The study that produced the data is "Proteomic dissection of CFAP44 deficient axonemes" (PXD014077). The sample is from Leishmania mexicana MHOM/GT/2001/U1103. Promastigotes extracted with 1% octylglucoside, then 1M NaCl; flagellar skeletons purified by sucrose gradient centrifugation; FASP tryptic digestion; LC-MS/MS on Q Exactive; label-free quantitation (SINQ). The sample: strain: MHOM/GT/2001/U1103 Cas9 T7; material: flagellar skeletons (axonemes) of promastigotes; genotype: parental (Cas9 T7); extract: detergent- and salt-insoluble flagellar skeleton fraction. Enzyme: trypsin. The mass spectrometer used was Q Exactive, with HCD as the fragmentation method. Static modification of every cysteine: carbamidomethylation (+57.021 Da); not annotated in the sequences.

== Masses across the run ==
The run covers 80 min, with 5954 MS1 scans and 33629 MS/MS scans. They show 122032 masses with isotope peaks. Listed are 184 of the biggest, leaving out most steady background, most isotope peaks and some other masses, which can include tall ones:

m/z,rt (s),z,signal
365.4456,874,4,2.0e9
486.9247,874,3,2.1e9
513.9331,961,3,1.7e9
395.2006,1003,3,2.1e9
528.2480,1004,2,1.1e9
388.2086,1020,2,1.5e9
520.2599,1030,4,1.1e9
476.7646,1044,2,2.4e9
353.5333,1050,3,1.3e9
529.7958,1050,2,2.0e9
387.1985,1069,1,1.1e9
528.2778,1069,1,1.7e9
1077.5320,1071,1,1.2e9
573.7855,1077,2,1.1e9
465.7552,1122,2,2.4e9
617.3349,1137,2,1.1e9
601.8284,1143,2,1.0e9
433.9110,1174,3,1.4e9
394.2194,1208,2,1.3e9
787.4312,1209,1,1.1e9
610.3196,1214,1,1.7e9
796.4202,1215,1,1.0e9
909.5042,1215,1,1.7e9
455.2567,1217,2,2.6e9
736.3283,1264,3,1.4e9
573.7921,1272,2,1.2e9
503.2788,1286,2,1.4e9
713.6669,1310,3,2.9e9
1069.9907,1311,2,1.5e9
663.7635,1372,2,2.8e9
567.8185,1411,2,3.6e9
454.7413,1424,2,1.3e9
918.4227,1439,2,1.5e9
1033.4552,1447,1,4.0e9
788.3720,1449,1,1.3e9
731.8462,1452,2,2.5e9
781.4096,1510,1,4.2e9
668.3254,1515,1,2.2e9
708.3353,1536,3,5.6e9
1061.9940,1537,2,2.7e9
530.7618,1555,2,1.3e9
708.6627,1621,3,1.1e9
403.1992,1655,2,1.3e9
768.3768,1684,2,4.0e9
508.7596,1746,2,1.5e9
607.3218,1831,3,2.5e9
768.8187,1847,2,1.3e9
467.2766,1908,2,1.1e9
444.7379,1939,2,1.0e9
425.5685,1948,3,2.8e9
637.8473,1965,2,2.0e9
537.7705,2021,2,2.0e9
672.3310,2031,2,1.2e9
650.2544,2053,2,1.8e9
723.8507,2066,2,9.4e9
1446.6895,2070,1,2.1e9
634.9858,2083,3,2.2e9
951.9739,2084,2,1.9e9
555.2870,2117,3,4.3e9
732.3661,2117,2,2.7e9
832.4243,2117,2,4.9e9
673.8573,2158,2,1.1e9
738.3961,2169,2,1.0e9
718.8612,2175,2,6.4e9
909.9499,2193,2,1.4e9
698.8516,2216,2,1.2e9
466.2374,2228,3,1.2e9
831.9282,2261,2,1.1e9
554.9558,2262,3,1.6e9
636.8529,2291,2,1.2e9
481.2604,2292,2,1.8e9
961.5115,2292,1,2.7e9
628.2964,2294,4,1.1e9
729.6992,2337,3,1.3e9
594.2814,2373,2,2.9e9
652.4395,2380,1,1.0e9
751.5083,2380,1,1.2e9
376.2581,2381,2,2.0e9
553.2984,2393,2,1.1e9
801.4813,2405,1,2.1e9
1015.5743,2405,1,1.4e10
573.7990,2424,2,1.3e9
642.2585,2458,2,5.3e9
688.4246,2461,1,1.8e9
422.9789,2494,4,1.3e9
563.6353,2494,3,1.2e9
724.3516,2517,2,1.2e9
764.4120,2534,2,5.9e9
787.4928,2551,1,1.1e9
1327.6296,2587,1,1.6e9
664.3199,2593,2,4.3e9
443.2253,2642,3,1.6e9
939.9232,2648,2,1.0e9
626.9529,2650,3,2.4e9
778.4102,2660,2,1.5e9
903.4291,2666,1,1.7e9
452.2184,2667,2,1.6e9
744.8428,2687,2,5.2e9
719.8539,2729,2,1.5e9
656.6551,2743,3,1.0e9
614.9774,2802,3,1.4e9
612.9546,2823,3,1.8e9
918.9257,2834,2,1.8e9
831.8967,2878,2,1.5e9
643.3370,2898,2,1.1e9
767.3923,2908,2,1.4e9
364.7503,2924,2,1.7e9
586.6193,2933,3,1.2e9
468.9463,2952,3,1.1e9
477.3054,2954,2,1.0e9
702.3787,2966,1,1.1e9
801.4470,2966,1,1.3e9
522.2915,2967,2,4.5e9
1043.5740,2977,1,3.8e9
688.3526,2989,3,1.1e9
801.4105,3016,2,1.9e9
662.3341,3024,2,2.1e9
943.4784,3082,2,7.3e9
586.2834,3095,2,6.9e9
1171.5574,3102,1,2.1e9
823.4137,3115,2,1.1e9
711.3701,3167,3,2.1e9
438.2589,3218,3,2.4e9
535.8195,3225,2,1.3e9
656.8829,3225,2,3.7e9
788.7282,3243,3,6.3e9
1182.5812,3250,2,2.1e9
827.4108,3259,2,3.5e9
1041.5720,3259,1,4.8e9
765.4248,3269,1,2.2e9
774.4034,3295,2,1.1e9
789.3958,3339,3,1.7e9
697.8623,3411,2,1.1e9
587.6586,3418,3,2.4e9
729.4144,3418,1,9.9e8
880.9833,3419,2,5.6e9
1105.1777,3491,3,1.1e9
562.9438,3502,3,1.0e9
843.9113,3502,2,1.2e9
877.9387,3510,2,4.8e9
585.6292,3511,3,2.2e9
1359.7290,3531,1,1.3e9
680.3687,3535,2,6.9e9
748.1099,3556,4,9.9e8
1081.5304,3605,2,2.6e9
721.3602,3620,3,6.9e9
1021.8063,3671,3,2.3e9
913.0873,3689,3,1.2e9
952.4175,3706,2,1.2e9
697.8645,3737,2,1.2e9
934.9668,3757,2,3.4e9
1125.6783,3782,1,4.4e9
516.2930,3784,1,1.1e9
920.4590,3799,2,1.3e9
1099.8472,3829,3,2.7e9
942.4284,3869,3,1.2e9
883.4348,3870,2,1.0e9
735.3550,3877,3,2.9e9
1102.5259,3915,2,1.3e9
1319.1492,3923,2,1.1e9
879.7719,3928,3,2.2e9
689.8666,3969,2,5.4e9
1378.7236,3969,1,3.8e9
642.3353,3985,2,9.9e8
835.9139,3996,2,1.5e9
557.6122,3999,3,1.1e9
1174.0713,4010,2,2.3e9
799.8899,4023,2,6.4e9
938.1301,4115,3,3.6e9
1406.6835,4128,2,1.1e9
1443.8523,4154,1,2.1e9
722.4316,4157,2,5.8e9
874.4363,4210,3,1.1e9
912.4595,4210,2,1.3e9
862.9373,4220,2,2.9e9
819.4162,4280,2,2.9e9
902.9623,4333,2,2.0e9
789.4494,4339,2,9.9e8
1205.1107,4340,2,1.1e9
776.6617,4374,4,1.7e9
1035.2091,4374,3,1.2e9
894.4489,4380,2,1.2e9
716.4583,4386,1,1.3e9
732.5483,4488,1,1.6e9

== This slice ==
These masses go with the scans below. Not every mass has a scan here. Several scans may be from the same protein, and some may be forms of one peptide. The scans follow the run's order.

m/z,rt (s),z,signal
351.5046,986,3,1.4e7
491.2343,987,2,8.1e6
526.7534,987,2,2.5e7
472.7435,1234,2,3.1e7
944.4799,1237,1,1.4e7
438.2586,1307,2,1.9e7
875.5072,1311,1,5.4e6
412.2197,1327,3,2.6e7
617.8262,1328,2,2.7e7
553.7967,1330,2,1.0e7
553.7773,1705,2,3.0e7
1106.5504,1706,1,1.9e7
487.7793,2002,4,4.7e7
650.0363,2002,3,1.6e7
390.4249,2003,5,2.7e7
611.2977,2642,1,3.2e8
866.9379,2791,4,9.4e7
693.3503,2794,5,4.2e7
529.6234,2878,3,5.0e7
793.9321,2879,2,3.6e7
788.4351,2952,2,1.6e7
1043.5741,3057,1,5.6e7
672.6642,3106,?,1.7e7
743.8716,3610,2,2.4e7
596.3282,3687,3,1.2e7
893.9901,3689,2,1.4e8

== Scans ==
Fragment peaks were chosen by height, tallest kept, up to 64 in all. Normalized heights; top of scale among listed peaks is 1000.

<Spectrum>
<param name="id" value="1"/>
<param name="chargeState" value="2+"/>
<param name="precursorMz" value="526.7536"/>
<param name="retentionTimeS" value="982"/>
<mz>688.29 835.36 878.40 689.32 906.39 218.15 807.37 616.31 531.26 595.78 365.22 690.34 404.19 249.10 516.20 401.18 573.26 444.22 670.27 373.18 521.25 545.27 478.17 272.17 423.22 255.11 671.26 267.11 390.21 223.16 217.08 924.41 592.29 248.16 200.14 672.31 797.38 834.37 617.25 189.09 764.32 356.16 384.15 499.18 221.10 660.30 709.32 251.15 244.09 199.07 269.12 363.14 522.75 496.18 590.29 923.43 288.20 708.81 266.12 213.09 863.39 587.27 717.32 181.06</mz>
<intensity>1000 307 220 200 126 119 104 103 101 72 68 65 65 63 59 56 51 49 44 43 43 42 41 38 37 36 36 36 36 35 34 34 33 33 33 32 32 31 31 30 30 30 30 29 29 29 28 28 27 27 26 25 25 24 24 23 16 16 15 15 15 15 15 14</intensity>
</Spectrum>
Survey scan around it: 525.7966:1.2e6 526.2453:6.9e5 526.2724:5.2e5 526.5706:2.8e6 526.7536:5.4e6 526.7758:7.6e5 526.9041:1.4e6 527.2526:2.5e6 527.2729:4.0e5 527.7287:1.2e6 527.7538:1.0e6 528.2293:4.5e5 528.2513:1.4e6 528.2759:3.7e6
Fragment ions: 189.09: int. TD-CO, 199.07: int. TD-H2O, 200.14: y2-H2O, 217.08: int. TD, 218.15: y2, 365.22: y3, 373.18: int. TDR, 401.18: int. DRE, 444.22: b4, 516.20: int. DRED, 545.27: a5, 573.26: b5, 671.26: b6-NH3, 688.29: b6, 807.37: a7, 835.36: b7, 863.39: y7-NH3, 878.40: a8, 906.39: b8
Shortlist:
#1 ATDREDFAK | firm
Protein: Enkurin domain-containing protein (LMXM_24_0100, E9AWK0)

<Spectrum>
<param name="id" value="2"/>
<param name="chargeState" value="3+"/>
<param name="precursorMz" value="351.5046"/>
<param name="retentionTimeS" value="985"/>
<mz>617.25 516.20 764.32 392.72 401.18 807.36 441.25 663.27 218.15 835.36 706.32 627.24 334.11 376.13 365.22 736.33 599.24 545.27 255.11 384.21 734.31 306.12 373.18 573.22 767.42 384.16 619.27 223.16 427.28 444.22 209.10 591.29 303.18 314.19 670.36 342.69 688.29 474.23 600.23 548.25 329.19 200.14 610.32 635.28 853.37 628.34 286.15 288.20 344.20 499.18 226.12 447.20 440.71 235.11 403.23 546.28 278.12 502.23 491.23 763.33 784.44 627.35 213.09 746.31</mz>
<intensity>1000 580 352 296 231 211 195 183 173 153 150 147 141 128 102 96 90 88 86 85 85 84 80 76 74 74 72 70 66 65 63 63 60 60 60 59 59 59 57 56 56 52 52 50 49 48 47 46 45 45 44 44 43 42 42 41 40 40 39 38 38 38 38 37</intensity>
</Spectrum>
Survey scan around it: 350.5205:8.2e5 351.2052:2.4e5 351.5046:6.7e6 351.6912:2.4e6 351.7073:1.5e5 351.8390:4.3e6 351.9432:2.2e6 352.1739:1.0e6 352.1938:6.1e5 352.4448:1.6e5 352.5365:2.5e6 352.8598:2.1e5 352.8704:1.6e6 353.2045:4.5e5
The same neutral mass as scan 1, at another charge and at about the same time. Recurring here: scan 1's b4, b6, b7, y2 and y3.
Fragment ions: 200.14: y2-H2O, 218.15: y2, 365.22: y3, 440.71: y7++, 444.22: b4, 491.23: y8++, 688.29: b6, 807.36: a7, 835.36: b7
Shortlist:
#1 ATDREDFAK | good
Protein: Enkurin domain-containing protein (LMXM_24_0100, E9AWK0)

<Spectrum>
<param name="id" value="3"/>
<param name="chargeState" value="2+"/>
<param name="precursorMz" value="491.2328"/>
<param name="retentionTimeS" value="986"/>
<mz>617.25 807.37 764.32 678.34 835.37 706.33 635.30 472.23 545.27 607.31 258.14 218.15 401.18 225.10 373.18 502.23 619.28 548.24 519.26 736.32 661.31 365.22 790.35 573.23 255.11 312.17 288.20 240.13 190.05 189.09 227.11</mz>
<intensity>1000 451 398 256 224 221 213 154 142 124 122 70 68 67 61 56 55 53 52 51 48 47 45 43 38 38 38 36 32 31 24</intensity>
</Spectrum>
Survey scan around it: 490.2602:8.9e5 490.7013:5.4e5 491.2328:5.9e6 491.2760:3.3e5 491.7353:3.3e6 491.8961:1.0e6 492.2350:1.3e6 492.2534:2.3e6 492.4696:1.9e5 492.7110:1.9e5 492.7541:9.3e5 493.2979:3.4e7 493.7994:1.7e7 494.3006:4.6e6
Relative to scan 2, the neutral mass is about 71.04 Da lighter. The two peak together, so the shorter may have broken off the longer in the ion source. The peaks in common include that scan's y2 and y3. Shifted by that mass: scan 2's b4 to 373.18 (b3 here), b6 to 617.25 (b5 here), b7 to 764.32 (b6 here).
Fragment ions: 189.09: a2, 218.15: y2, 365.22: y3, 373.18: b3, 401.18: int. DRE, 502.23: b4, 617.25: b5, 736.32: a6, 764.32: b6
Shortlist:
#1 TDREDFAK | firm
Protein: Enkurin domain-containing protein (LMXM_24_0100, E9AWK0)

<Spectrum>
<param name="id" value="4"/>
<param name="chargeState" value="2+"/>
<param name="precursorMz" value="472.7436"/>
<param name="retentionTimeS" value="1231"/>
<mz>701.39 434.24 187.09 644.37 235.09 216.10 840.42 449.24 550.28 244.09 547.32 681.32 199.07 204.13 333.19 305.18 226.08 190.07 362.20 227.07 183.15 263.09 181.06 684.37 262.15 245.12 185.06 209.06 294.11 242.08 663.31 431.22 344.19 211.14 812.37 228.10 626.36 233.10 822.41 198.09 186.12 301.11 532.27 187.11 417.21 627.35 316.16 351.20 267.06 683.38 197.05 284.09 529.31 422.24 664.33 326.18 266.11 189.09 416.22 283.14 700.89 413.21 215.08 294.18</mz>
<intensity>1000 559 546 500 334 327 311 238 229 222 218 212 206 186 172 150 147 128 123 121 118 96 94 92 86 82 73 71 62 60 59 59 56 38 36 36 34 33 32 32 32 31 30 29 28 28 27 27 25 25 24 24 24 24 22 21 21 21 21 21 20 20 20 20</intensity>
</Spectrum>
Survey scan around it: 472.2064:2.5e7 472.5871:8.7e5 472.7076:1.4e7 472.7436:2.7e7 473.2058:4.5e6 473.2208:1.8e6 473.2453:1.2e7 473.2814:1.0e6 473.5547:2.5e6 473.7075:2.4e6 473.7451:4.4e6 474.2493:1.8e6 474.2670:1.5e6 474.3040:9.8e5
Fragment ions: 183.15: int. PL-CO, 211.14: int. PL, 216.10: a2, 226.08: b2-H2O, 227.07: b2-NH3, 244.09: b2, 245.12: y2-NH3, 262.15: y2, 284.09: b3-NH3, 301.11: b3, 316.16: y3-NH3, 333.19: y3, 351.20: y7++, 416.22: y4-H2O, 417.21: y4-NH3, 434.24: y4, 529.31: y5-H2O, 547.32: y5, 626.36: y6-H2O, 627.35: y6-NH3, 644.37: y6, 683.38: y7-H2O, 684.37: y7-NH3, 701.39: y7
Shortlist:
#1 NEGPLTASR | firm
Protein: Enkurin domain-containing protein (LMXM_24_0100, E9AWK0)
Likely co-fragmented peptide: MMMTSGTGK, charge 2, m/z 472.21; its peaks: 204.13: y2, 263.09: b2, 305.18: y3, 362.20: y4, 449.24: y5, 550.28: y6, 681.32: y7

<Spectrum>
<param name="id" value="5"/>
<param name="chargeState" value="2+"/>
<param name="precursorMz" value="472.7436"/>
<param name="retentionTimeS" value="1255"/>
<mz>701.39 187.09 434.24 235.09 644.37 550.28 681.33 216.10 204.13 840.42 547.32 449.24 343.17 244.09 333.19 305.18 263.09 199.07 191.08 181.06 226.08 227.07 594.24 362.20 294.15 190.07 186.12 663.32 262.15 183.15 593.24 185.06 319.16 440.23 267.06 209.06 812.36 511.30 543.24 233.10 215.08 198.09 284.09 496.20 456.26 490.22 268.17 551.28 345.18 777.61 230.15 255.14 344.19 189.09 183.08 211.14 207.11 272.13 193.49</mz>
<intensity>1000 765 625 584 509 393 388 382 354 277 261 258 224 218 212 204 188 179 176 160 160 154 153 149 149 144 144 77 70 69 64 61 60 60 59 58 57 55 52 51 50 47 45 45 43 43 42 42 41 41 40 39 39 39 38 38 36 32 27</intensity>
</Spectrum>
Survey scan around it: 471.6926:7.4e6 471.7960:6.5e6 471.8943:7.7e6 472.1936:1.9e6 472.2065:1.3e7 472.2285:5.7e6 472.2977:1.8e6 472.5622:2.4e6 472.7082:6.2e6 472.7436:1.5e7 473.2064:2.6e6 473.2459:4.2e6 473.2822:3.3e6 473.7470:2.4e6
Same precursor as scan 4 and at about the same time. The peaks in common include that scan's b2, y2, y3, y4, y5, y6 and y7.
Fragment ions: 216.10: a2, 226.08: b2-H2O, 227.07: b2-NH3, 244.09: b2, 262.15: y2, 268.17: int. GPL, 284.09: b3-NH3, 333.19: y3, 434.24: y4, 547.32: y5, 644.37: y6, 701.39: y7
Shortlist:
#1 NEGPLTASR | firm
Protein: Enkurin domain-containing protein (LMXM_24_0100, E9AWK0)
Likely co-fragmented peptide: MMMTSGTGK, charge 2, m/z 472.21; its peaks: 204.13: y2, 263.09: b2, 305.18: y3, 362.20: y4, 449.24: y5, 550.28: y6, 681.33: y7, 812.36: y8

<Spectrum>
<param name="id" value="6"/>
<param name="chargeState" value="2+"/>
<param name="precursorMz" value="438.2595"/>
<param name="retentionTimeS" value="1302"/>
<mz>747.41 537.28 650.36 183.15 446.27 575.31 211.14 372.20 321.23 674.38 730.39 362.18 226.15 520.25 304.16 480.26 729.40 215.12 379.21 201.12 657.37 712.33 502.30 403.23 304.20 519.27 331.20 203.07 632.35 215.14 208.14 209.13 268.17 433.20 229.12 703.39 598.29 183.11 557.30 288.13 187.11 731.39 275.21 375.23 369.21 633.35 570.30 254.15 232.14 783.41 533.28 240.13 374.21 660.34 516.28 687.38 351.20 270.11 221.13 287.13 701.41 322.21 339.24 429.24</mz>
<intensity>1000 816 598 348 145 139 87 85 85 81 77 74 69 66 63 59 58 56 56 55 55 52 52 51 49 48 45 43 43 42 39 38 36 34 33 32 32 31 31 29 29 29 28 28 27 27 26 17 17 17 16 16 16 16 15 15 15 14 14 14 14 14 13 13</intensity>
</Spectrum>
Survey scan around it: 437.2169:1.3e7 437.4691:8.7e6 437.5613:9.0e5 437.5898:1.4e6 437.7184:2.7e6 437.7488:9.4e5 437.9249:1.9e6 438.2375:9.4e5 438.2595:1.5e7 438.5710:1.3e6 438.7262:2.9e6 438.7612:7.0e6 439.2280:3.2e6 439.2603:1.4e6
Fragment ions: 183.15: int. PI-CO, 208.14: b2-H2O, 209.13: b2-NH3, 211.14: int. PI, 215.12: y2-NH3, 226.15: b2, 232.14: y2, 268.17: int. PIG, 321.23: b3-H2O, 322.21: b3-NH3, 339.24: b3, 351.20: b7++, 362.18: y3-NH3, 369.21: int. PIGT, 374.21: y7++, 379.21: y3, 480.26: y4, 516.28: int. PIGTF, 519.27: y5-H2O, 520.25: y5-NH3, 537.28: y5, 632.35: y6-H2O, 650.36: y6, 729.40: y7-H2O, 730.39: y7-NH3, 747.41: y7
Shortlist:
#1 KPIGTFGR | firm
Protein: Enkurin domain-containing protein (LMXM_24_0100, E9AWK0)

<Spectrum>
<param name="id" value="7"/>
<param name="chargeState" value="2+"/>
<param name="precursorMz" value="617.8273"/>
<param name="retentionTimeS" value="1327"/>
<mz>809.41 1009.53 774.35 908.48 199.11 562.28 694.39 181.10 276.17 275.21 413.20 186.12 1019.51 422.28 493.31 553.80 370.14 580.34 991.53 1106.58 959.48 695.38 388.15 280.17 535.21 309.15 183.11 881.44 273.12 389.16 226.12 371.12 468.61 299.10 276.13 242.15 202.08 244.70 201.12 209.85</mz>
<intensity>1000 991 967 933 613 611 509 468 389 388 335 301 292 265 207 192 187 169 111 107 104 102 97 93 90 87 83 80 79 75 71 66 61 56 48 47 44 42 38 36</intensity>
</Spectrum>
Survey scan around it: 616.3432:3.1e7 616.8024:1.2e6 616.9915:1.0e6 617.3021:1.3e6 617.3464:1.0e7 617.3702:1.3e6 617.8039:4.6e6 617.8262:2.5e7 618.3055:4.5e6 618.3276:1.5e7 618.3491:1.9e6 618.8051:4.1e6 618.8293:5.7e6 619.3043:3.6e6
Fragment ions: 181.10: int. PT-H2O, 183.11: int. TV-H2O, 199.11: int. PT, 201.12: int. TV, 202.08: int. NS, 226.12: b3, 273.12: int. NSA, 275.21: y2, 276.17: int. FK, 309.15: b4-H2O, 388.15: int. DNSA, 413.20: int. PTVD, 422.28: y3, 493.31: y4, 553.80: y10++, 580.34: y5, 694.39: y6, 809.41: y7, 908.48: y8, 991.53: y9-H2O, 1009.53: y9, 1106.58: y10
Shortlist:
#1 GAPTVDNSAFKK | firm
Protein: Enkurin domain-containing protein (LMXM_24_0100, E9AWK0)

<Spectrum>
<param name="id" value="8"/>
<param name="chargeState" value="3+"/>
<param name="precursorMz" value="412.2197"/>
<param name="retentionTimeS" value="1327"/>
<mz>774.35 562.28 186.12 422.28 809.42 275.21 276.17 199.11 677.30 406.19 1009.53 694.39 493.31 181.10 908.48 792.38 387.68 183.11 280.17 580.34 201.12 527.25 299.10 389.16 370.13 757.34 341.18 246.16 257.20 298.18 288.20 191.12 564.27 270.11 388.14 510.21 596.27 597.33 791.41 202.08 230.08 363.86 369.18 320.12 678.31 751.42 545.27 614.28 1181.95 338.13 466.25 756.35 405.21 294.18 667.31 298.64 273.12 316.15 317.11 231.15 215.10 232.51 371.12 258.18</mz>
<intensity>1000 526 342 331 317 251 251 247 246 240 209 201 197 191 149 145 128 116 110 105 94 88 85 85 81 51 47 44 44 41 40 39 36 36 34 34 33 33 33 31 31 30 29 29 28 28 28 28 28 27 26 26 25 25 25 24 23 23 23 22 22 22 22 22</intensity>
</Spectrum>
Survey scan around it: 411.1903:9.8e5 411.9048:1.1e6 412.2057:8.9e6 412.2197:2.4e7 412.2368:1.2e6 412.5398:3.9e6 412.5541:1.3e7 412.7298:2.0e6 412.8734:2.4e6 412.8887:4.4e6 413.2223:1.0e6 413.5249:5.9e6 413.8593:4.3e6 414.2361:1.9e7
The same neutral mass as scan 7, at another charge and at about the same time. The peaks in common include scan 7's y2, y3, y4, y5, y6, y7, y8 and y9.
Fragment ions: 257.20: y2-H2O, 258.18: y2-NH3, 273.12: int. NSA, 275.21: y2, 280.17: int. PTV-H2O, 298.18: int. PTV, 316.15: int. TVD, 388.14: int. DNSA, 405.21: y7++, 422.28: y3, 493.31: y4, 527.25: int. PTVDN, 580.34: y5, 614.28: int. PTVDNS, 694.39: y6, 791.41: y7-H2O, 792.38: y7-NH3, 809.42: y7, 908.48: y8, 1009.53: y9
Shortlist:
#1 GAPTVDNSAFKK | firm
Protein: Enkurin domain-containing protein (LMXM_24_0100, E9AWK0)

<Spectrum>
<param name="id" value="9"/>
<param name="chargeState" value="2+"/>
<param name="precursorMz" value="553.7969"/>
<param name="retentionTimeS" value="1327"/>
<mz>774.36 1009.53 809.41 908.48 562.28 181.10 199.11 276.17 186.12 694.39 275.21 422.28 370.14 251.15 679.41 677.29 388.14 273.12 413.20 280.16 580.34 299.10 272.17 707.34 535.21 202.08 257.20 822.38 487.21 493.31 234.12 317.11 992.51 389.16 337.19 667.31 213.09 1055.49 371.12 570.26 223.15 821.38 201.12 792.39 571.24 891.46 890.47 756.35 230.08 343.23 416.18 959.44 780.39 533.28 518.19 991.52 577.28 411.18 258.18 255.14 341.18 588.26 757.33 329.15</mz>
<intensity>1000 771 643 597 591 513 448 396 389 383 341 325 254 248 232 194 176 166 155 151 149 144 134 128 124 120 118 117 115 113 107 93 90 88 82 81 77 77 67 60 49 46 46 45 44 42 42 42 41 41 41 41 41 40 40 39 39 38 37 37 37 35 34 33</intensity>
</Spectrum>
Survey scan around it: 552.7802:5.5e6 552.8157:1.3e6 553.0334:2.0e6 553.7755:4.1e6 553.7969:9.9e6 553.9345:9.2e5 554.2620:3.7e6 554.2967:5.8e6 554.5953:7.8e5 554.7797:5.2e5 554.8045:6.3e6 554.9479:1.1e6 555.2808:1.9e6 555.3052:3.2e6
Against scan 8, the neutral mass is about 128.06 Da lighter. Recurring here: scan 8's y2, y3, y4, y5, y6, y7, y8 and y9.
Fragment ions: 181.10: b2-H2O, 199.11: b2, 201.12: int. TV, 202.08: int. NS, 230.08: int. DN, 257.20: y2-H2O, 258.18: y2-NH3, 273.12: int. NSA, 275.21: y2, 276.17: int. FK, 280.16: b3-H2O, 299.10: int. DNS-H2O, 317.11: int. DNS, 329.15: int. VDN, 388.14: int. DNSA, 413.20: b4, 416.18: int. VDNS, 422.28: y3, 493.31: y4, 580.34: y5, 667.31: b7-H2O, 694.39: y6, 792.39: y7-NH3, 809.41: y7, 890.47: y8-H2O, 891.46: y8-NH3, 908.48: y8, 991.52: y9-H2O, 992.51: y9-NH3, 1009.53: y9
Shortlist:
#1 PTVDNSAFKK | firm
Protein: Enkurin domain-containing protein (LMXM_24_0100, E9AWK0)

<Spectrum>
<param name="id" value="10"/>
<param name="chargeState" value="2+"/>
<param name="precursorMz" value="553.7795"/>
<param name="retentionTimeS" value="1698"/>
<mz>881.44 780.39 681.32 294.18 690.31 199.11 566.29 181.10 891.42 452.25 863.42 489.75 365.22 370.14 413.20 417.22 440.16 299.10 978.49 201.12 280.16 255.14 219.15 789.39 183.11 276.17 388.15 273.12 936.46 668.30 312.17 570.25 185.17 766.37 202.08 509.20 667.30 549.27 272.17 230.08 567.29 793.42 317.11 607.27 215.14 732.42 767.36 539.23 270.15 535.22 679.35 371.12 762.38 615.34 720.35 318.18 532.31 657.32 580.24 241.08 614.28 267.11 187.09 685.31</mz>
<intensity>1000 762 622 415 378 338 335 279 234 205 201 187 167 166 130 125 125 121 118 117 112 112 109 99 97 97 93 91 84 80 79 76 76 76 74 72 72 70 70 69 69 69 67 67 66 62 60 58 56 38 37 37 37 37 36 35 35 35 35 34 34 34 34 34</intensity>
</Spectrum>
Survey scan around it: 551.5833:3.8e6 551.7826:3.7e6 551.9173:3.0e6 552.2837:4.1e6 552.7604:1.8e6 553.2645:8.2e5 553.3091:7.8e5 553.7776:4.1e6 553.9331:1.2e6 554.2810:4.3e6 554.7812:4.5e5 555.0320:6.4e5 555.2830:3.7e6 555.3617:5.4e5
Compared with scan 8, this peptide measures about 128.09 Da lighter. Moved by the same mass: that scan's y3 to 294.18 (y2 here), y4 to 365.22 (y3 here), y5 to 452.25 (y4 here), y6 to 566.29 (y5 here), y7 to 681.32 (y6 here).
Fragment ions: 181.10: int. PT-H2O, 183.11: int. TV-H2O, 199.11: int. PT, 201.12: int. TV, 202.08: int. NS, 230.08: int. DN, 270.15: int. APT, 273.12: int. NSA, 276.17: y2-H2O, 294.18: y2, 299.10: int. DNS-H2O, 317.11: int. DNS, 365.22: y3, 388.15: int. DNSA, 413.20: int. PTVD, 452.25: y4, 489.75: y9++, 549.27: y5-NH3, 566.29: y5, 614.28: int. PTVDNS, 681.32: y6, 762.38: y7-H2O, 780.39: y7, 863.42: y8-H2O, 881.44: y8, 978.49: y9
Shortlist:
#1 GAPTVDNSAFK | firm
Protein: Enkurin domain-containing protein (LMXM_24_0100, E9AWK0)

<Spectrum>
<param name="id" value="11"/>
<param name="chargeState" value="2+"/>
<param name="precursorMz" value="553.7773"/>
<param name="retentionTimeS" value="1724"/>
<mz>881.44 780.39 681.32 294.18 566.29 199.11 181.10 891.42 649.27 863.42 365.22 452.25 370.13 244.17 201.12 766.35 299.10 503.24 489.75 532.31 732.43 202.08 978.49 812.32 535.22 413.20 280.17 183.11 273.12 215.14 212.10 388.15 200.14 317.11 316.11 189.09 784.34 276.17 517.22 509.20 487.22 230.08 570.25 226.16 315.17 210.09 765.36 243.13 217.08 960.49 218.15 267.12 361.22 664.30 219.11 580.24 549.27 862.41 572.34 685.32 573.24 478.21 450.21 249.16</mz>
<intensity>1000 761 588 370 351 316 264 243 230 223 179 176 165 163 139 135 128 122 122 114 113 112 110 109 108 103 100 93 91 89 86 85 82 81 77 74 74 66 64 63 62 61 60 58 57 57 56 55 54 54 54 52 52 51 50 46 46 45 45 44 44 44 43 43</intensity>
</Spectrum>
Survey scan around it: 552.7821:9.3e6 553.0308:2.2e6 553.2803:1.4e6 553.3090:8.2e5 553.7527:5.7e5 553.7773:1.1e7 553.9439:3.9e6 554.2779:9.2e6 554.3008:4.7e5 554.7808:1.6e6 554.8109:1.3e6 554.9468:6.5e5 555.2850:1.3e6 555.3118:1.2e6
The same precursor as scan 10 and at about the same time. Shared peaks include scan 10's y3, y4, y5, y6, y7, y8, y9 and y9++.
Fragment ions: 181.10: int. PT-H2O, 183.11: int. TV-H2O, 199.11: int. PT, 201.12: int. TV, 202.08: int. NS, 219.11: int. AF, 230.08: int. DN, 273.12: int. NSA, 276.17: y2-H2O, 294.18: y2, 299.10: int. DNS-H2O, 317.11: int. DNS, 365.22: y3, 388.15: int. DNSA, 413.20: int. PTVD, 452.25: y4, 489.75: y9++, 549.27: y5-NH3, 566.29: y5, 664.30: y6-NH3, 681.32: y6, 780.39: y7, 863.42: y8-H2O, 881.44: y8, 978.49: y9
Shortlist:
#1 GAPTVDNSAFK | firm
Protein: Enkurin domain-containing protein (LMXM_24_0100, E9AWK0)

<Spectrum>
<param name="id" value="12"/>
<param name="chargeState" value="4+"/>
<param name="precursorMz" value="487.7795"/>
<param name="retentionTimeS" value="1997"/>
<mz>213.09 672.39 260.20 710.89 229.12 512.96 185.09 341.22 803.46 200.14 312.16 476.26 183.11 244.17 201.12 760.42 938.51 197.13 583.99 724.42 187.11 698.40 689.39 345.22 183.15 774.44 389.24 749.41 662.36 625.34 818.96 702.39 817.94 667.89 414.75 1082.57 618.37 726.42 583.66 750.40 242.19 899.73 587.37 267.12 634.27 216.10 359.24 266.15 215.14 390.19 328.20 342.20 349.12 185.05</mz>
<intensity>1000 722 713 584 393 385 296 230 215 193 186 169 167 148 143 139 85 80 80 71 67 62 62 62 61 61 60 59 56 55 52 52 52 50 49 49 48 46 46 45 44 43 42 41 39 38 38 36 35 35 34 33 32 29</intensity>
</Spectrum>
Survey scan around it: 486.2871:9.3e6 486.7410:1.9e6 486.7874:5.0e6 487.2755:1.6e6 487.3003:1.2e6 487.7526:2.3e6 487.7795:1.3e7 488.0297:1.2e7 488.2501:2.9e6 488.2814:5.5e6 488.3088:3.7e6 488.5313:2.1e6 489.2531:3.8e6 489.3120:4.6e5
Fragment ions: 183.11: b2-NH3, 200.14: b2, 312.16: int. PDV, 328.20: y3-NH3, 345.22: y3, 414.75: y7++, 476.26: y4, 512.96: y13+++, 583.66: y15+++, 583.99: y15+++ isotope, 662.36: y11-NH3++, 672.39: y6, 710.89: y12-NH3++, 760.42: y13-NH3++, 817.94: y14-NH3++
Shortlist:
#1 AKPDVPLRNERPVMGLR | good
Protein: Enkurin domain-containing protein (LMXM_24_0100, E9AWK0)

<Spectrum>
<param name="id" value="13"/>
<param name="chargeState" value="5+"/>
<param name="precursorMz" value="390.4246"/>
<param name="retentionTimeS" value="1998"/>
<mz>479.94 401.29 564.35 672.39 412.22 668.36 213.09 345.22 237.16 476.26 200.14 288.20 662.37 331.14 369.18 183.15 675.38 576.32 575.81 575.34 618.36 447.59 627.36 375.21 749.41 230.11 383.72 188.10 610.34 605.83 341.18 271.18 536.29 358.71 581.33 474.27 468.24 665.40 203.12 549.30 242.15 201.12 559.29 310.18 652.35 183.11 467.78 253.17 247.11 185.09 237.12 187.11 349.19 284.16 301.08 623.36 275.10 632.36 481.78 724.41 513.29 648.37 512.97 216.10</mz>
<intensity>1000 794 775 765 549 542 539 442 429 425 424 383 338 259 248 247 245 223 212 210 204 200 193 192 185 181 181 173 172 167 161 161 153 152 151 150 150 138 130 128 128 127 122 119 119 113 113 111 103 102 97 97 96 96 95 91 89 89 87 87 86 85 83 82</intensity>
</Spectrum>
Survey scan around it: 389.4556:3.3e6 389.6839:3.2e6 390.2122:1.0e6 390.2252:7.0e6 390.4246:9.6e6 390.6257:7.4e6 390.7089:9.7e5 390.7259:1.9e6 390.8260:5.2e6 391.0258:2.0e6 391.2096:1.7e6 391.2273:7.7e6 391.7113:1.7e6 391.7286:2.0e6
The same neutral mass as scan 12, in a different charge state and at about the same time. Shared peaks include scan 12's b2, y3, y4, y6 and y13+++.
Fragment ions: 183.11: b2-NH3, 200.14: b2, 271.18: y2-NH3, 288.20: y2, 341.18: int. KPD, 345.22: y3, 412.22: b4, 447.59: y11+++, 476.26: y4, 479.94: y12+++, 512.97: y13+++, 536.29: y9++, 575.34: y5, 605.83: y10-NH3++, 662.37: y11-NH3++, 672.39: y6
Shortlist:
#1 AKPDVPLRNERPVMGLR | firm
Protein: Enkurin domain-containing protein (LMXM_24_0100, E9AWK0)

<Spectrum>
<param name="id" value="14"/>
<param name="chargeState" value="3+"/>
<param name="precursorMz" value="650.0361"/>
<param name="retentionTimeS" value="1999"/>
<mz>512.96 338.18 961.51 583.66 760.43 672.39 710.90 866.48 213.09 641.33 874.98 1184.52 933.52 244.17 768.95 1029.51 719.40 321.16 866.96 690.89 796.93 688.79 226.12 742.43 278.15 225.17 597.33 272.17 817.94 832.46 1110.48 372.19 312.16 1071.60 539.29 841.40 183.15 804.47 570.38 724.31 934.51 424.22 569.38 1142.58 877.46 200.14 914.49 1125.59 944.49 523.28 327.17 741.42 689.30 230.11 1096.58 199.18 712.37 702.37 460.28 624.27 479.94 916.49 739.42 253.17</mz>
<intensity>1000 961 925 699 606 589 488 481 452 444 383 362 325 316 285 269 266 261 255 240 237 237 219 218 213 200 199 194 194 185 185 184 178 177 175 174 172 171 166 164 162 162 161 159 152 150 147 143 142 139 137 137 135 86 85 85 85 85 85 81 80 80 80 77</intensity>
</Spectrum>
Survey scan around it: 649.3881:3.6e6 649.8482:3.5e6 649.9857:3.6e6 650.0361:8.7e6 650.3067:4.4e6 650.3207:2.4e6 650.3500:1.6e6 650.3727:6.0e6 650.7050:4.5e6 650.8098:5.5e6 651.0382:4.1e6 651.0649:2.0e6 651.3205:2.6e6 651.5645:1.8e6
The same neutral mass as scan 12, in a different charge state and at about the same time. Recurring here: that scan's b2, y6 and y15+++.
Fragment ions: 200.14: b2, 312.16: int. PDV, 583.66: y15+++, 672.39: y6, 710.90: y12-NH3++, 719.40: y12++, 760.43: y13-NH3++, 768.95: y13++, 817.94: y14-NH3++, 866.48: y15-NH3++, 874.98: y15++
Shortlist:
#1 AKPDVPLRNERPVMGLR | good
Protein: Enkurin domain-containing protein (LMXM_24_0100, E9AWK0)
Likely co-fragmented peptide: AGLPPTAGVGGNDEDHEALK, charge 3, m/z 649.98; its peaks: 460.28: y4, 597.33: y5, 841.40: y7, 1184.52: y11

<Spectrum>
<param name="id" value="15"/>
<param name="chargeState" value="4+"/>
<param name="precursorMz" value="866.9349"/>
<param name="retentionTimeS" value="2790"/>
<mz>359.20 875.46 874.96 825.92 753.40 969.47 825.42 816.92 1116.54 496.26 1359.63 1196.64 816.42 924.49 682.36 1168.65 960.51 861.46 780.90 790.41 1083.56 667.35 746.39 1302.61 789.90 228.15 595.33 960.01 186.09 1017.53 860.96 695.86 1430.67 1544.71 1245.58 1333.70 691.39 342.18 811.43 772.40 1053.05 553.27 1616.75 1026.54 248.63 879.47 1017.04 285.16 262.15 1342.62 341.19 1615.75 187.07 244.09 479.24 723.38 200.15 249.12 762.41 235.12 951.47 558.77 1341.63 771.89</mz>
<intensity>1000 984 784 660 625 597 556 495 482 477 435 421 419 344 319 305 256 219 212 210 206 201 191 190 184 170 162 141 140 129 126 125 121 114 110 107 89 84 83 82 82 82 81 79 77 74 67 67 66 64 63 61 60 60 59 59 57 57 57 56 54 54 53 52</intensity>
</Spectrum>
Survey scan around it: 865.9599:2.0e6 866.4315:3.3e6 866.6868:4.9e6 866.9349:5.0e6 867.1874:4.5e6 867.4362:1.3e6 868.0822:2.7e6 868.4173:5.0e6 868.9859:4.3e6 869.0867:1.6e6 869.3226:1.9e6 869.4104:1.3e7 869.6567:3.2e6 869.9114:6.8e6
Fragment ions: 186.09: int. AN, 187.07: int. GE, 200.15: a2, 228.15: b2, 235.12: int. HP, 244.09: int. GGE, 248.63: y4++, 249.12: int. TF, 262.15: y2, 285.16: int. VAN, 341.19: y3-H2O, 342.18: y3-NH3, 359.20: y3, 479.24: y4-NH3, 496.26: y4, 558.77: y10++, 595.33: y5, 667.35: b13++, 682.36: y6, 691.39: b7, 695.86: b14++, 746.39: b15++, 753.40: y7, 780.90: b16-H2O++, 789.90: b16++, 790.41: b16++ isotope, 816.42: b17-H2O++, 816.92: b17-H2O++ isotope, 825.42: b17++, 825.92: b17++ isotope, 861.46: b9-H2O, 874.96: b18++, 875.46: b18++ isotope, 879.47: b9, 924.49: b19++, 951.47: y9-H2O, 960.01: b20++, 960.51: b20++ isotope, 969.47: y9, 1017.04: b21++, 1017.53: b21++ isotope, 1026.54: b10, 1083.56: b11, 1116.54: y10, 1168.65: a12, 1196.64: b12, 1245.58: y11, 1302.61: y12, 1333.70: b13, 1359.63: y13, 1430.67: y14, 1544.71: y15, 1615.75: y16, 1616.75: y16 isotope
Shortlist:
#1 RAPPPTASTFGIHGTSAVVANAGGEFTDASVHPSR as its M+2 isotope | good
#2 RAPPPTASTFGIHGTSAVVAN[Deamidated]AGGEFTDASVHPSR as its M+1 isotope | speculative
Protein: Enkurin domain-containing protein (LMXM_24_0100, E9AWK0)

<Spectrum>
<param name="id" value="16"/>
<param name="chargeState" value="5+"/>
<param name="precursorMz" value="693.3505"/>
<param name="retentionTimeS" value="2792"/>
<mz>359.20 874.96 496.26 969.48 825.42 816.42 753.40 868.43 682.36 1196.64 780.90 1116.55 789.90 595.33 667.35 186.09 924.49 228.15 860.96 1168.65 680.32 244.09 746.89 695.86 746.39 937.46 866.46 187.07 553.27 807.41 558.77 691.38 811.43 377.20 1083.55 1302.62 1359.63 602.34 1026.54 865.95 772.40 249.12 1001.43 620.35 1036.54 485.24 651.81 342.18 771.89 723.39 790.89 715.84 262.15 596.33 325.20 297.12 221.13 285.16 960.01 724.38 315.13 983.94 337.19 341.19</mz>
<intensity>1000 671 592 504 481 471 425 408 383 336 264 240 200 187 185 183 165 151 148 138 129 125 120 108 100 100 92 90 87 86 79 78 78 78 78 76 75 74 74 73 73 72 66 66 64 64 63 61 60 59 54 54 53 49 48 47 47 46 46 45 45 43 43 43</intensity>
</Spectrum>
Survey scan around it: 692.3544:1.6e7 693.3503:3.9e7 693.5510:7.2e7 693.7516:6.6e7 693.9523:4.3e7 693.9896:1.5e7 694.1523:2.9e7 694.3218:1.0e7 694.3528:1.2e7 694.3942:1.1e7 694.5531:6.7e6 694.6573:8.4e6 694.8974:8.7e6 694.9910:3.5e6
Fragment ions: 186.09: int. AN, 187.07: int. GE, 221.13: int. TF-CO, 228.15: b2, 244.09: int. GGE, 249.12: int. TF, 262.15: y2, 285.16: int. VAN, 315.13: int. AGGE, 325.20: b3, 337.19: b7-H2O++, 341.19: y3-H2O, 342.18: y3-NH3, 359.20: y3, 377.20: y7++, 485.24: y9++, 496.26: y4, 558.77: y10++, 595.33: y5, 602.34: b6-H2O, 620.35: b6, 651.81: y12++, 667.35: b13++, 680.32: y13++, 682.36: y6, 691.38: b7, 695.86: b14++, 715.84: y14++, 746.39: b15++, 746.89: b15++ isotope, 753.40: y7, 780.90: b16-H2O++, 789.90: b16++, 816.42: b17-H2O++, 825.42: b17++, 865.95: b18-H2O++, 866.46: b18-H2O++ isotope, 868.43: y8, 874.96: b18++, 924.49: b19++, 960.01: b20++, 969.48: y9, 1026.54: b10, 1083.55: b11, 1116.55: y10, 1196.64: b12, 1302.62: y12, 1359.63: y13
Shortlist:
#1 RAPPPTASTFGIHGTSAVVANAGGEFTDASVHPSR | firm
Protein: Enkurin domain-containing protein (LMXM_24_0100, E9AWK0)

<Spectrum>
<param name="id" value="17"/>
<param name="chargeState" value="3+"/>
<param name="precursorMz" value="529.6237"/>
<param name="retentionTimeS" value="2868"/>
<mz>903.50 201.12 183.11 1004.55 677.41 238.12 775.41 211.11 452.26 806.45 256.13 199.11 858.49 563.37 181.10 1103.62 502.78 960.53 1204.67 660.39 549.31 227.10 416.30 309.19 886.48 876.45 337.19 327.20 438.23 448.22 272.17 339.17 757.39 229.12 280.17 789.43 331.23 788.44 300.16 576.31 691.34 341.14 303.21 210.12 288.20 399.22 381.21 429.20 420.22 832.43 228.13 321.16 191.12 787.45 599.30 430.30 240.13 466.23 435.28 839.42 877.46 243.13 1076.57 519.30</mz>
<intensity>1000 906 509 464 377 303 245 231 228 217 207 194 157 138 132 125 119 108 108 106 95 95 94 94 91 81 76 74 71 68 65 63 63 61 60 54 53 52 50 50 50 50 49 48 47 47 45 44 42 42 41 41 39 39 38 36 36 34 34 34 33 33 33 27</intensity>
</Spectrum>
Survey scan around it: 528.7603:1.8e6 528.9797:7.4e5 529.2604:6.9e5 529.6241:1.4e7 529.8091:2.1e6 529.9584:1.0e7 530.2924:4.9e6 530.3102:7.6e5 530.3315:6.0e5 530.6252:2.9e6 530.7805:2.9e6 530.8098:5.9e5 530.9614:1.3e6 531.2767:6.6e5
Fragment ions: 181.10: int. PT-H2O, 199.11: int. PT, 201.12: a2, 211.11: b2-H2O, 227.10: int. PE, 229.12: b2, 238.12: int. GPT-H2O, 256.13: int. GPT, 303.21: y2, 341.14: int. PEN, 399.22: int. PTVT, 416.30: y3, 452.26: y7++, 466.23: b5-H2O, 502.78: y8++, 563.37: y4, 660.39: y5-NH3, 677.41: y5, 788.44: y6-H2O, 789.43: y6-NH3, 806.45: y6, 886.48: y7-NH3, 903.50: y7, 1004.55: y8, 1103.62: y9, 1204.67: y10
Shortlist:
#1 EVGPTVTPENFLRK | firm
Protein: Enkurin domain-containing protein (LMXM_24_0100, E9AWK0)

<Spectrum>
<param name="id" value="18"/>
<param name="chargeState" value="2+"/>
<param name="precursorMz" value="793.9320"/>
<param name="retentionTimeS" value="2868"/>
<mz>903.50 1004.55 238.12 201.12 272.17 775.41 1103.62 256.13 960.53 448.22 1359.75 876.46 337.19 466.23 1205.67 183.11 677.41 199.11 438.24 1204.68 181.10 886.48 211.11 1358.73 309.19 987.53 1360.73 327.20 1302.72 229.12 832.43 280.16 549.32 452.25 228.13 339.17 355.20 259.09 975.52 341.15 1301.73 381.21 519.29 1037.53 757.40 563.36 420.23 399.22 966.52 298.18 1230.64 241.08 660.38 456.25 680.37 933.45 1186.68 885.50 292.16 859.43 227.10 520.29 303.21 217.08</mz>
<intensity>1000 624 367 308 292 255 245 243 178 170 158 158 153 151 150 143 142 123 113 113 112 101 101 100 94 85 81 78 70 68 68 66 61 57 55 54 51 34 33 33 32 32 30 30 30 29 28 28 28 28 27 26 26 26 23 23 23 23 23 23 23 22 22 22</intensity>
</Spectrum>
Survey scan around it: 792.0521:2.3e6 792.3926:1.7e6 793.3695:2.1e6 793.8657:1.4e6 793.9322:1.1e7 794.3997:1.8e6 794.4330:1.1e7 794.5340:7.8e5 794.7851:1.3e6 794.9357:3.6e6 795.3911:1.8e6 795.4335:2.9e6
The same neutral mass as scan 17, at another charge and at about the same time. The peaks in common include scan 17's y2, y4, y5, y7, y7++, y8, y9 and y10.
Fragment ions: 181.10: int. PT-H2O, 199.11: int. PT, 201.12: a2, 211.11: b2-H2O, 227.10: int. PE, 229.12: b2, 238.12: int. GPT-H2O, 256.13: int. GPT, 280.16: int. PTV-H2O, 298.18: int. PTV, 303.21: y2, 341.15: int. PEN, 355.20: int. VGPT, 399.22: int. PTVT, 452.25: y7++, 466.23: b5-H2O, 563.36: y4, 660.38: y5-NH3, 677.41: y5, 757.40: int. PENFLR, 885.50: y7-H2O, 886.48: y7-NH3, 903.50: y7, 987.53: y8-NH3, 1004.55: y8, 1103.62: y9, 1186.68: y10-H2O, 1204.68: y10, 1205.67: y10 isotope, 1301.73: y11, 1358.73: y12
Shortlist:
#1 EVGPTVTPENFLRK | firm
Protein: Enkurin domain-containing protein (LMXM_24_0100, E9AWK0)

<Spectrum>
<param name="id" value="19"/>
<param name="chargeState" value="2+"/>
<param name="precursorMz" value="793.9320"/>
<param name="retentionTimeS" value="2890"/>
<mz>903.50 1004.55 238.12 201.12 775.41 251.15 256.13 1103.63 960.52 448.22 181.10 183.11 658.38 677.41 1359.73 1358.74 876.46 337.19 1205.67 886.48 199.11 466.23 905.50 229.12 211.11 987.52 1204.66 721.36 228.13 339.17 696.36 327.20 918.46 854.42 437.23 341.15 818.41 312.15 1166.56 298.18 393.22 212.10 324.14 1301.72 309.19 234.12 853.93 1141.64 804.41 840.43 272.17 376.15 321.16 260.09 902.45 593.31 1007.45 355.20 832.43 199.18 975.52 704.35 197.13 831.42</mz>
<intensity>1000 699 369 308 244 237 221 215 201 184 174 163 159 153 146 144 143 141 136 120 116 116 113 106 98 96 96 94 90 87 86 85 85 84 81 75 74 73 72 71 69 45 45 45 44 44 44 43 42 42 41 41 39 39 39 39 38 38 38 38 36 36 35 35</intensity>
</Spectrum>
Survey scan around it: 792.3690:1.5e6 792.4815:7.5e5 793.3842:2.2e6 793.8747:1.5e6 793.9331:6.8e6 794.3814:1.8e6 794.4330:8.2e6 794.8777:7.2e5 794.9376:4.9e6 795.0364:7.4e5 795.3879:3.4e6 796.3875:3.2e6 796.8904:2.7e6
Same precursor as scan 18 and at about the same time. The peaks in common include scan 18's b2, y5, y7, y8, y9, y10, y11 and y12.
Fragment ions: 181.10: int. PT-H2O, 199.11: int. PT, 201.12: a2, 211.11: b2-H2O, 229.12: b2, 238.12: int. GPT-H2O, 256.13: int. GPT, 298.18: int. PTV, 341.15: int. PEN, 355.20: int. VGPT, 466.23: b5-H2O, 677.41: y5, 886.48: y7-NH3, 903.50: y7, 987.52: y8-NH3, 1004.55: y8, 1007.45: b10-NH3, 1103.63: y9, 1204.66: y10, 1205.67: y10 isotope, 1301.72: y11, 1358.74: y12, 1359.73: y12 isotope
Shortlist:
#1 EVGPTVTPENFLRK | firm
Protein: Enkurin domain-containing protein (LMXM_24_0100, E9AWK0)

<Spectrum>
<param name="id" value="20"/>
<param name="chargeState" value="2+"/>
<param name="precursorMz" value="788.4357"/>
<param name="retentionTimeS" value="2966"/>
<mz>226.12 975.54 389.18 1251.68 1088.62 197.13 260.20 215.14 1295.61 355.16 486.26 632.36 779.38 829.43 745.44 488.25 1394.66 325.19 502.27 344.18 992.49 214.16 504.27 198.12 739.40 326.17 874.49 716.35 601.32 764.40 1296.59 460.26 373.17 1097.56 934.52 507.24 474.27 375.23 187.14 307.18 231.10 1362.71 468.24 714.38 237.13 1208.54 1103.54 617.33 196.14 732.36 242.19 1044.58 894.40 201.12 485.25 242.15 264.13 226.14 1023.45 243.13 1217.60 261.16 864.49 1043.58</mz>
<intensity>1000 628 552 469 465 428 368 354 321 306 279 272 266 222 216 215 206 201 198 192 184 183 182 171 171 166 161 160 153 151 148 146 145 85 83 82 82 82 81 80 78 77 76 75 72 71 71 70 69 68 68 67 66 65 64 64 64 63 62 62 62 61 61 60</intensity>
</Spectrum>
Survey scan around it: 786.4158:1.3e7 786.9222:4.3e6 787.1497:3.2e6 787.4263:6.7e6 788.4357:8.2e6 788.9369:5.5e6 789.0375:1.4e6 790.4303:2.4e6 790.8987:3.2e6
Fragment ions: 197.13: b2, 242.19: y2-H2O, 260.20: y2, 307.18: b3-H2O, 325.19: b3, 326.17: int. ITE-H2O, 344.18: int. ITE, 355.16: int. KED-H2O, 373.17: int. KED, 375.23: y3, 389.18: int. PQY, 460.26: a4, 486.26: y4-H2O, 488.25: b4, 502.27: int. PQYI, 504.27: y4, 507.24: int. YITE, 601.32: b10++, 617.33: y10-H2O++, 632.36: y5, 732.36: int. PQYITE, 745.44: y6, 874.49: y7, 975.54: y8, 1088.62: y9, 1251.68: y10, 1362.71: y11-NH3
Shortlist:
#1 VPQYITEIKEDIK | firm
Protein: Enkurin domain-containing protein (LMXM_24_0100, E9AWK0)

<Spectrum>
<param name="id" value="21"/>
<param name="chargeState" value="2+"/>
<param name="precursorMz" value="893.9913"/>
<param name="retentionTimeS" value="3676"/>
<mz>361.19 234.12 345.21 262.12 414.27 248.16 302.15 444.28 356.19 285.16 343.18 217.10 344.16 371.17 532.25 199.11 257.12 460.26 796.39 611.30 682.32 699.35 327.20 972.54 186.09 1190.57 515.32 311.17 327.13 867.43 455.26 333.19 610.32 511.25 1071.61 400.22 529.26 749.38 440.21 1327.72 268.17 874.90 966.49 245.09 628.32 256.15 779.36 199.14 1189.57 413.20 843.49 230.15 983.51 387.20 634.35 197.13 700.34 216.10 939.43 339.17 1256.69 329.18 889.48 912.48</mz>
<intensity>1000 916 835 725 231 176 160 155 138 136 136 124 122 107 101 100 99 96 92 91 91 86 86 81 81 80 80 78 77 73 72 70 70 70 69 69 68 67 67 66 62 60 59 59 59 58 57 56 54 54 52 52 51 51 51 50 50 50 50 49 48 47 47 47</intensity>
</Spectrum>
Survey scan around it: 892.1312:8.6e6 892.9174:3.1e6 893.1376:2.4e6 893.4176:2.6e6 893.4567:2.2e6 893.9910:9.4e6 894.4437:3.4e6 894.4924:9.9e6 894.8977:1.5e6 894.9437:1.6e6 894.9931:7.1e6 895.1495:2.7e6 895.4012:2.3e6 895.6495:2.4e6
Fragment ions: 186.09: int. AN, 197.13: int. VP, 199.11: int. PT, 199.14: int. VV, 216.10: int. NT, 230.15: y2-H2O, 234.12: a2, 245.09: b2-NH3, 248.16: y2, 257.12: int. ANA, 262.12: b2, 268.17: int. AVP, 285.16: int. VAN, 311.17: int. NTL-H2O, 327.20: y3-H2O, 329.18: int. NTL, 333.19: a3, 343.18: b3-H2O, 344.16: b3-NH3, 345.21: y3, 356.19: int. VANA, 361.19: b3, 400.22: int. NTLA, 444.28: y4, 460.26: b4, 515.32: y5, 699.35: b7-NH3, 843.49: y8, 972.54: y9, 1071.61: y10, 1256.69: y12, 1327.72: y13
Shortlist:
#1 NFVVANAVENTLAVPTK | firm
Protein: Enkurin domain-containing protein (LMXM_24_0100, E9AWK0)

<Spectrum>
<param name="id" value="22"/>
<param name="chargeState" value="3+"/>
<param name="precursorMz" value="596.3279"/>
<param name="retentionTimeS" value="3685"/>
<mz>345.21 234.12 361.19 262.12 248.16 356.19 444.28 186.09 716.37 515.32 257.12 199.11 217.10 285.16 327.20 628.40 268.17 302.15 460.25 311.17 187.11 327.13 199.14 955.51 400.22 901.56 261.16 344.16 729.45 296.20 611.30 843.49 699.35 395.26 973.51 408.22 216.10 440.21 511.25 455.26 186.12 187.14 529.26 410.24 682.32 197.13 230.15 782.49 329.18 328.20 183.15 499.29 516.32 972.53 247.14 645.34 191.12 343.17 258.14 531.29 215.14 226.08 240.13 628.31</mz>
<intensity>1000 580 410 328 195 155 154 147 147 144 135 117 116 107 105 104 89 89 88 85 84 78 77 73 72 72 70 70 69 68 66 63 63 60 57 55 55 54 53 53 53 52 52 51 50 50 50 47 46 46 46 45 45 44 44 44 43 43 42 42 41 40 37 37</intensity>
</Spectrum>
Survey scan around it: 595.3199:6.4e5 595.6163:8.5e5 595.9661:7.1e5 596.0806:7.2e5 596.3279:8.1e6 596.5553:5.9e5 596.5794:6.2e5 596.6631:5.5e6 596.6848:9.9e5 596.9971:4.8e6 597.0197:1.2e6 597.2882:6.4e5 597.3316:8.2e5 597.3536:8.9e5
The same neutral mass as scan 21, at another charge and at about the same time. Shared peaks include scan 21's b3, b4, y2, y3, y4, y5, y8 and y9.
Fragment ions: 186.09: int. AN, 187.14: int. TL-CO, 197.13: int. VP, 199.11: int. PT, 199.14: int. VV, 215.14: int. TL, 216.10: int. NT, 230.15: y2-H2O, 234.12: a2, 247.14: int. FV, 248.16: y2, 257.12: int. ANA, 262.12: b2, 268.17: int. AVP, 285.16: int. VAN, 311.17: int. NTL-H2O, 327.20: y3-H2O, 329.18: int. NTL, 343.17: b3-H2O, 344.16: b3-NH3, 345.21: y3, 356.19: int. VANA, 361.19: b3, 400.22: int. NTLA, 444.28: y4, 460.25: b4, 515.32: y5, 531.29: b5, 628.31: b6-NH3, 628.40: y6, 645.34: b6, 699.35: b7-NH3, 716.37: b7, 729.45: y7, 843.49: y8, 955.51: y9-NH3, 972.53: y9
Shortlist:
#1 NFVVANAVENTLAVPTK | firm
Protein: Enkurin domain-containing protein (LMXM_24_0100, E9AWK0)

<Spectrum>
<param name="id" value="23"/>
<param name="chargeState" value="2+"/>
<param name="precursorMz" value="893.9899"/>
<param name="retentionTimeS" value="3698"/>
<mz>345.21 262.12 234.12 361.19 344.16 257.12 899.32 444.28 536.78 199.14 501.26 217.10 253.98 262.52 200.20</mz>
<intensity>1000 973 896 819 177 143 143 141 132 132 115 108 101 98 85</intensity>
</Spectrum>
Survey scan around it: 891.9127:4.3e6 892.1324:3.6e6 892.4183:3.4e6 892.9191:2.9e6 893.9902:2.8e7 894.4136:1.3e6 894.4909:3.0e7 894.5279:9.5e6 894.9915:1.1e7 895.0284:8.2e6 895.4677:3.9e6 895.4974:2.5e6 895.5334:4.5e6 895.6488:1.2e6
The same precursor as scan 21 and at about the same time. Shared peaks include scan 21's b2, b3, y3 and y4.
Fragment ions: 199.14: int. VV, 234.12: a2, 257.12: int. ANA, 262.12: b2, 344.16: b3-NH3, 345.21: y3, 361.19: b3, 444.28: y4
Shortlist:
#1 NFVVANAVENTLAVPTK | good
Protein: Enkurin domain-containing protein (LMXM_24_0100, E9AWK0)

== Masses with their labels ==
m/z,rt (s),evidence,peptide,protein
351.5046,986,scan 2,ATDREDFAK,Enkurin domain-containing protein (E9AWK0)
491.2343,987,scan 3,TDREDFAK,Enkurin domain-containing protein (E9AWK0)
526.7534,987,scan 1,ATDREDFAK,Enkurin domain-containing protein (E9AWK0)
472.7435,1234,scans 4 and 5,NEGPLTASR,Enkurin domain-containing protein (E9AWK0)
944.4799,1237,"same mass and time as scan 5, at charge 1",NEGPLTASR,Enkurin domain-containing protein (E9AWK0)
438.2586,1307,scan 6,KPIGTFGR,Enkurin domain-containing protein (E9AWK0)
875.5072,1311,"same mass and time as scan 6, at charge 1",KPIGTFGR,Enkurin domain-containing protein (E9AWK0)
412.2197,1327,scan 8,GAPTVDNSAFKK,Enkurin domain-containing protein (E9AWK0)
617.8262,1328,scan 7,GAPTVDNSAFKK,Enkurin domain-containing protein (E9AWK0)
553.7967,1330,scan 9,PTVDNSAFKK,Enkurin domain-containing protein (E9AWK0)
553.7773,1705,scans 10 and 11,GAPTVDNSAFK,Enkurin domain-containing protein (E9AWK0)
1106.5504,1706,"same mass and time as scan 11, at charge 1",GAPTVDNSAFK,Enkurin domain-containing protein (E9AWK0)
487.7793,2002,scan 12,AKPDVPLRNERPVMGLR,Enkurin domain-containing protein (E9AWK0)
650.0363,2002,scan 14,AKPDVPLRNERPVMGLR,Enkurin domain-containing protein (E9AWK0)
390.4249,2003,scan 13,AKPDVPLRNERPVMGLR,Enkurin domain-containing protein (E9AWK0)
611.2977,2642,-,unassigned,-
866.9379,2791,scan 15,RAPPPTASTFGIHGTSAVVANAGGEFTDASVHPSR as its M+2 isotope,Enkurin domain-containing protein (E9AWK0)
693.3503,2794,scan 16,RAPPPTASTFGIHGTSAVVANAGGEFTDASVHPSR,Enkurin domain-containing protein (E9AWK0)
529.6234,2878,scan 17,EVGPTVTPENFLRK,Enkurin domain-containing protein (E9AWK0)
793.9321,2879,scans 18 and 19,EVGPTVTPENFLRK,Enkurin domain-containing protein (E9AWK0)
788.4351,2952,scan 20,VPQYITEIKEDIK,Enkurin domain-containing protein (E9AWK0)
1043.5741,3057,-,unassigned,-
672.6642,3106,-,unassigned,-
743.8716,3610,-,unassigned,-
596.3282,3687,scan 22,NFVVANAVENTLAVPTK,Enkurin domain-containing protein (E9AWK0)
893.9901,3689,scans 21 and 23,NFVVANAVENTLAVPTK,Enkurin domain-containing protein (E9AWK0)

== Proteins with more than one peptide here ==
- Scans 1, 2, 3, 4, 5, 6, 7, 8, 9, 10, 11, 12, 13, 14, 15, 16, 17, 18, 19, 20, 21, 22 and 23: 12 peptides of Enkurin domain-containing protein (LMXM_24_0100, E9AWK0). These scans cover residues 36-113, 121-137, 141-157 and 166-187 of its 279 residues.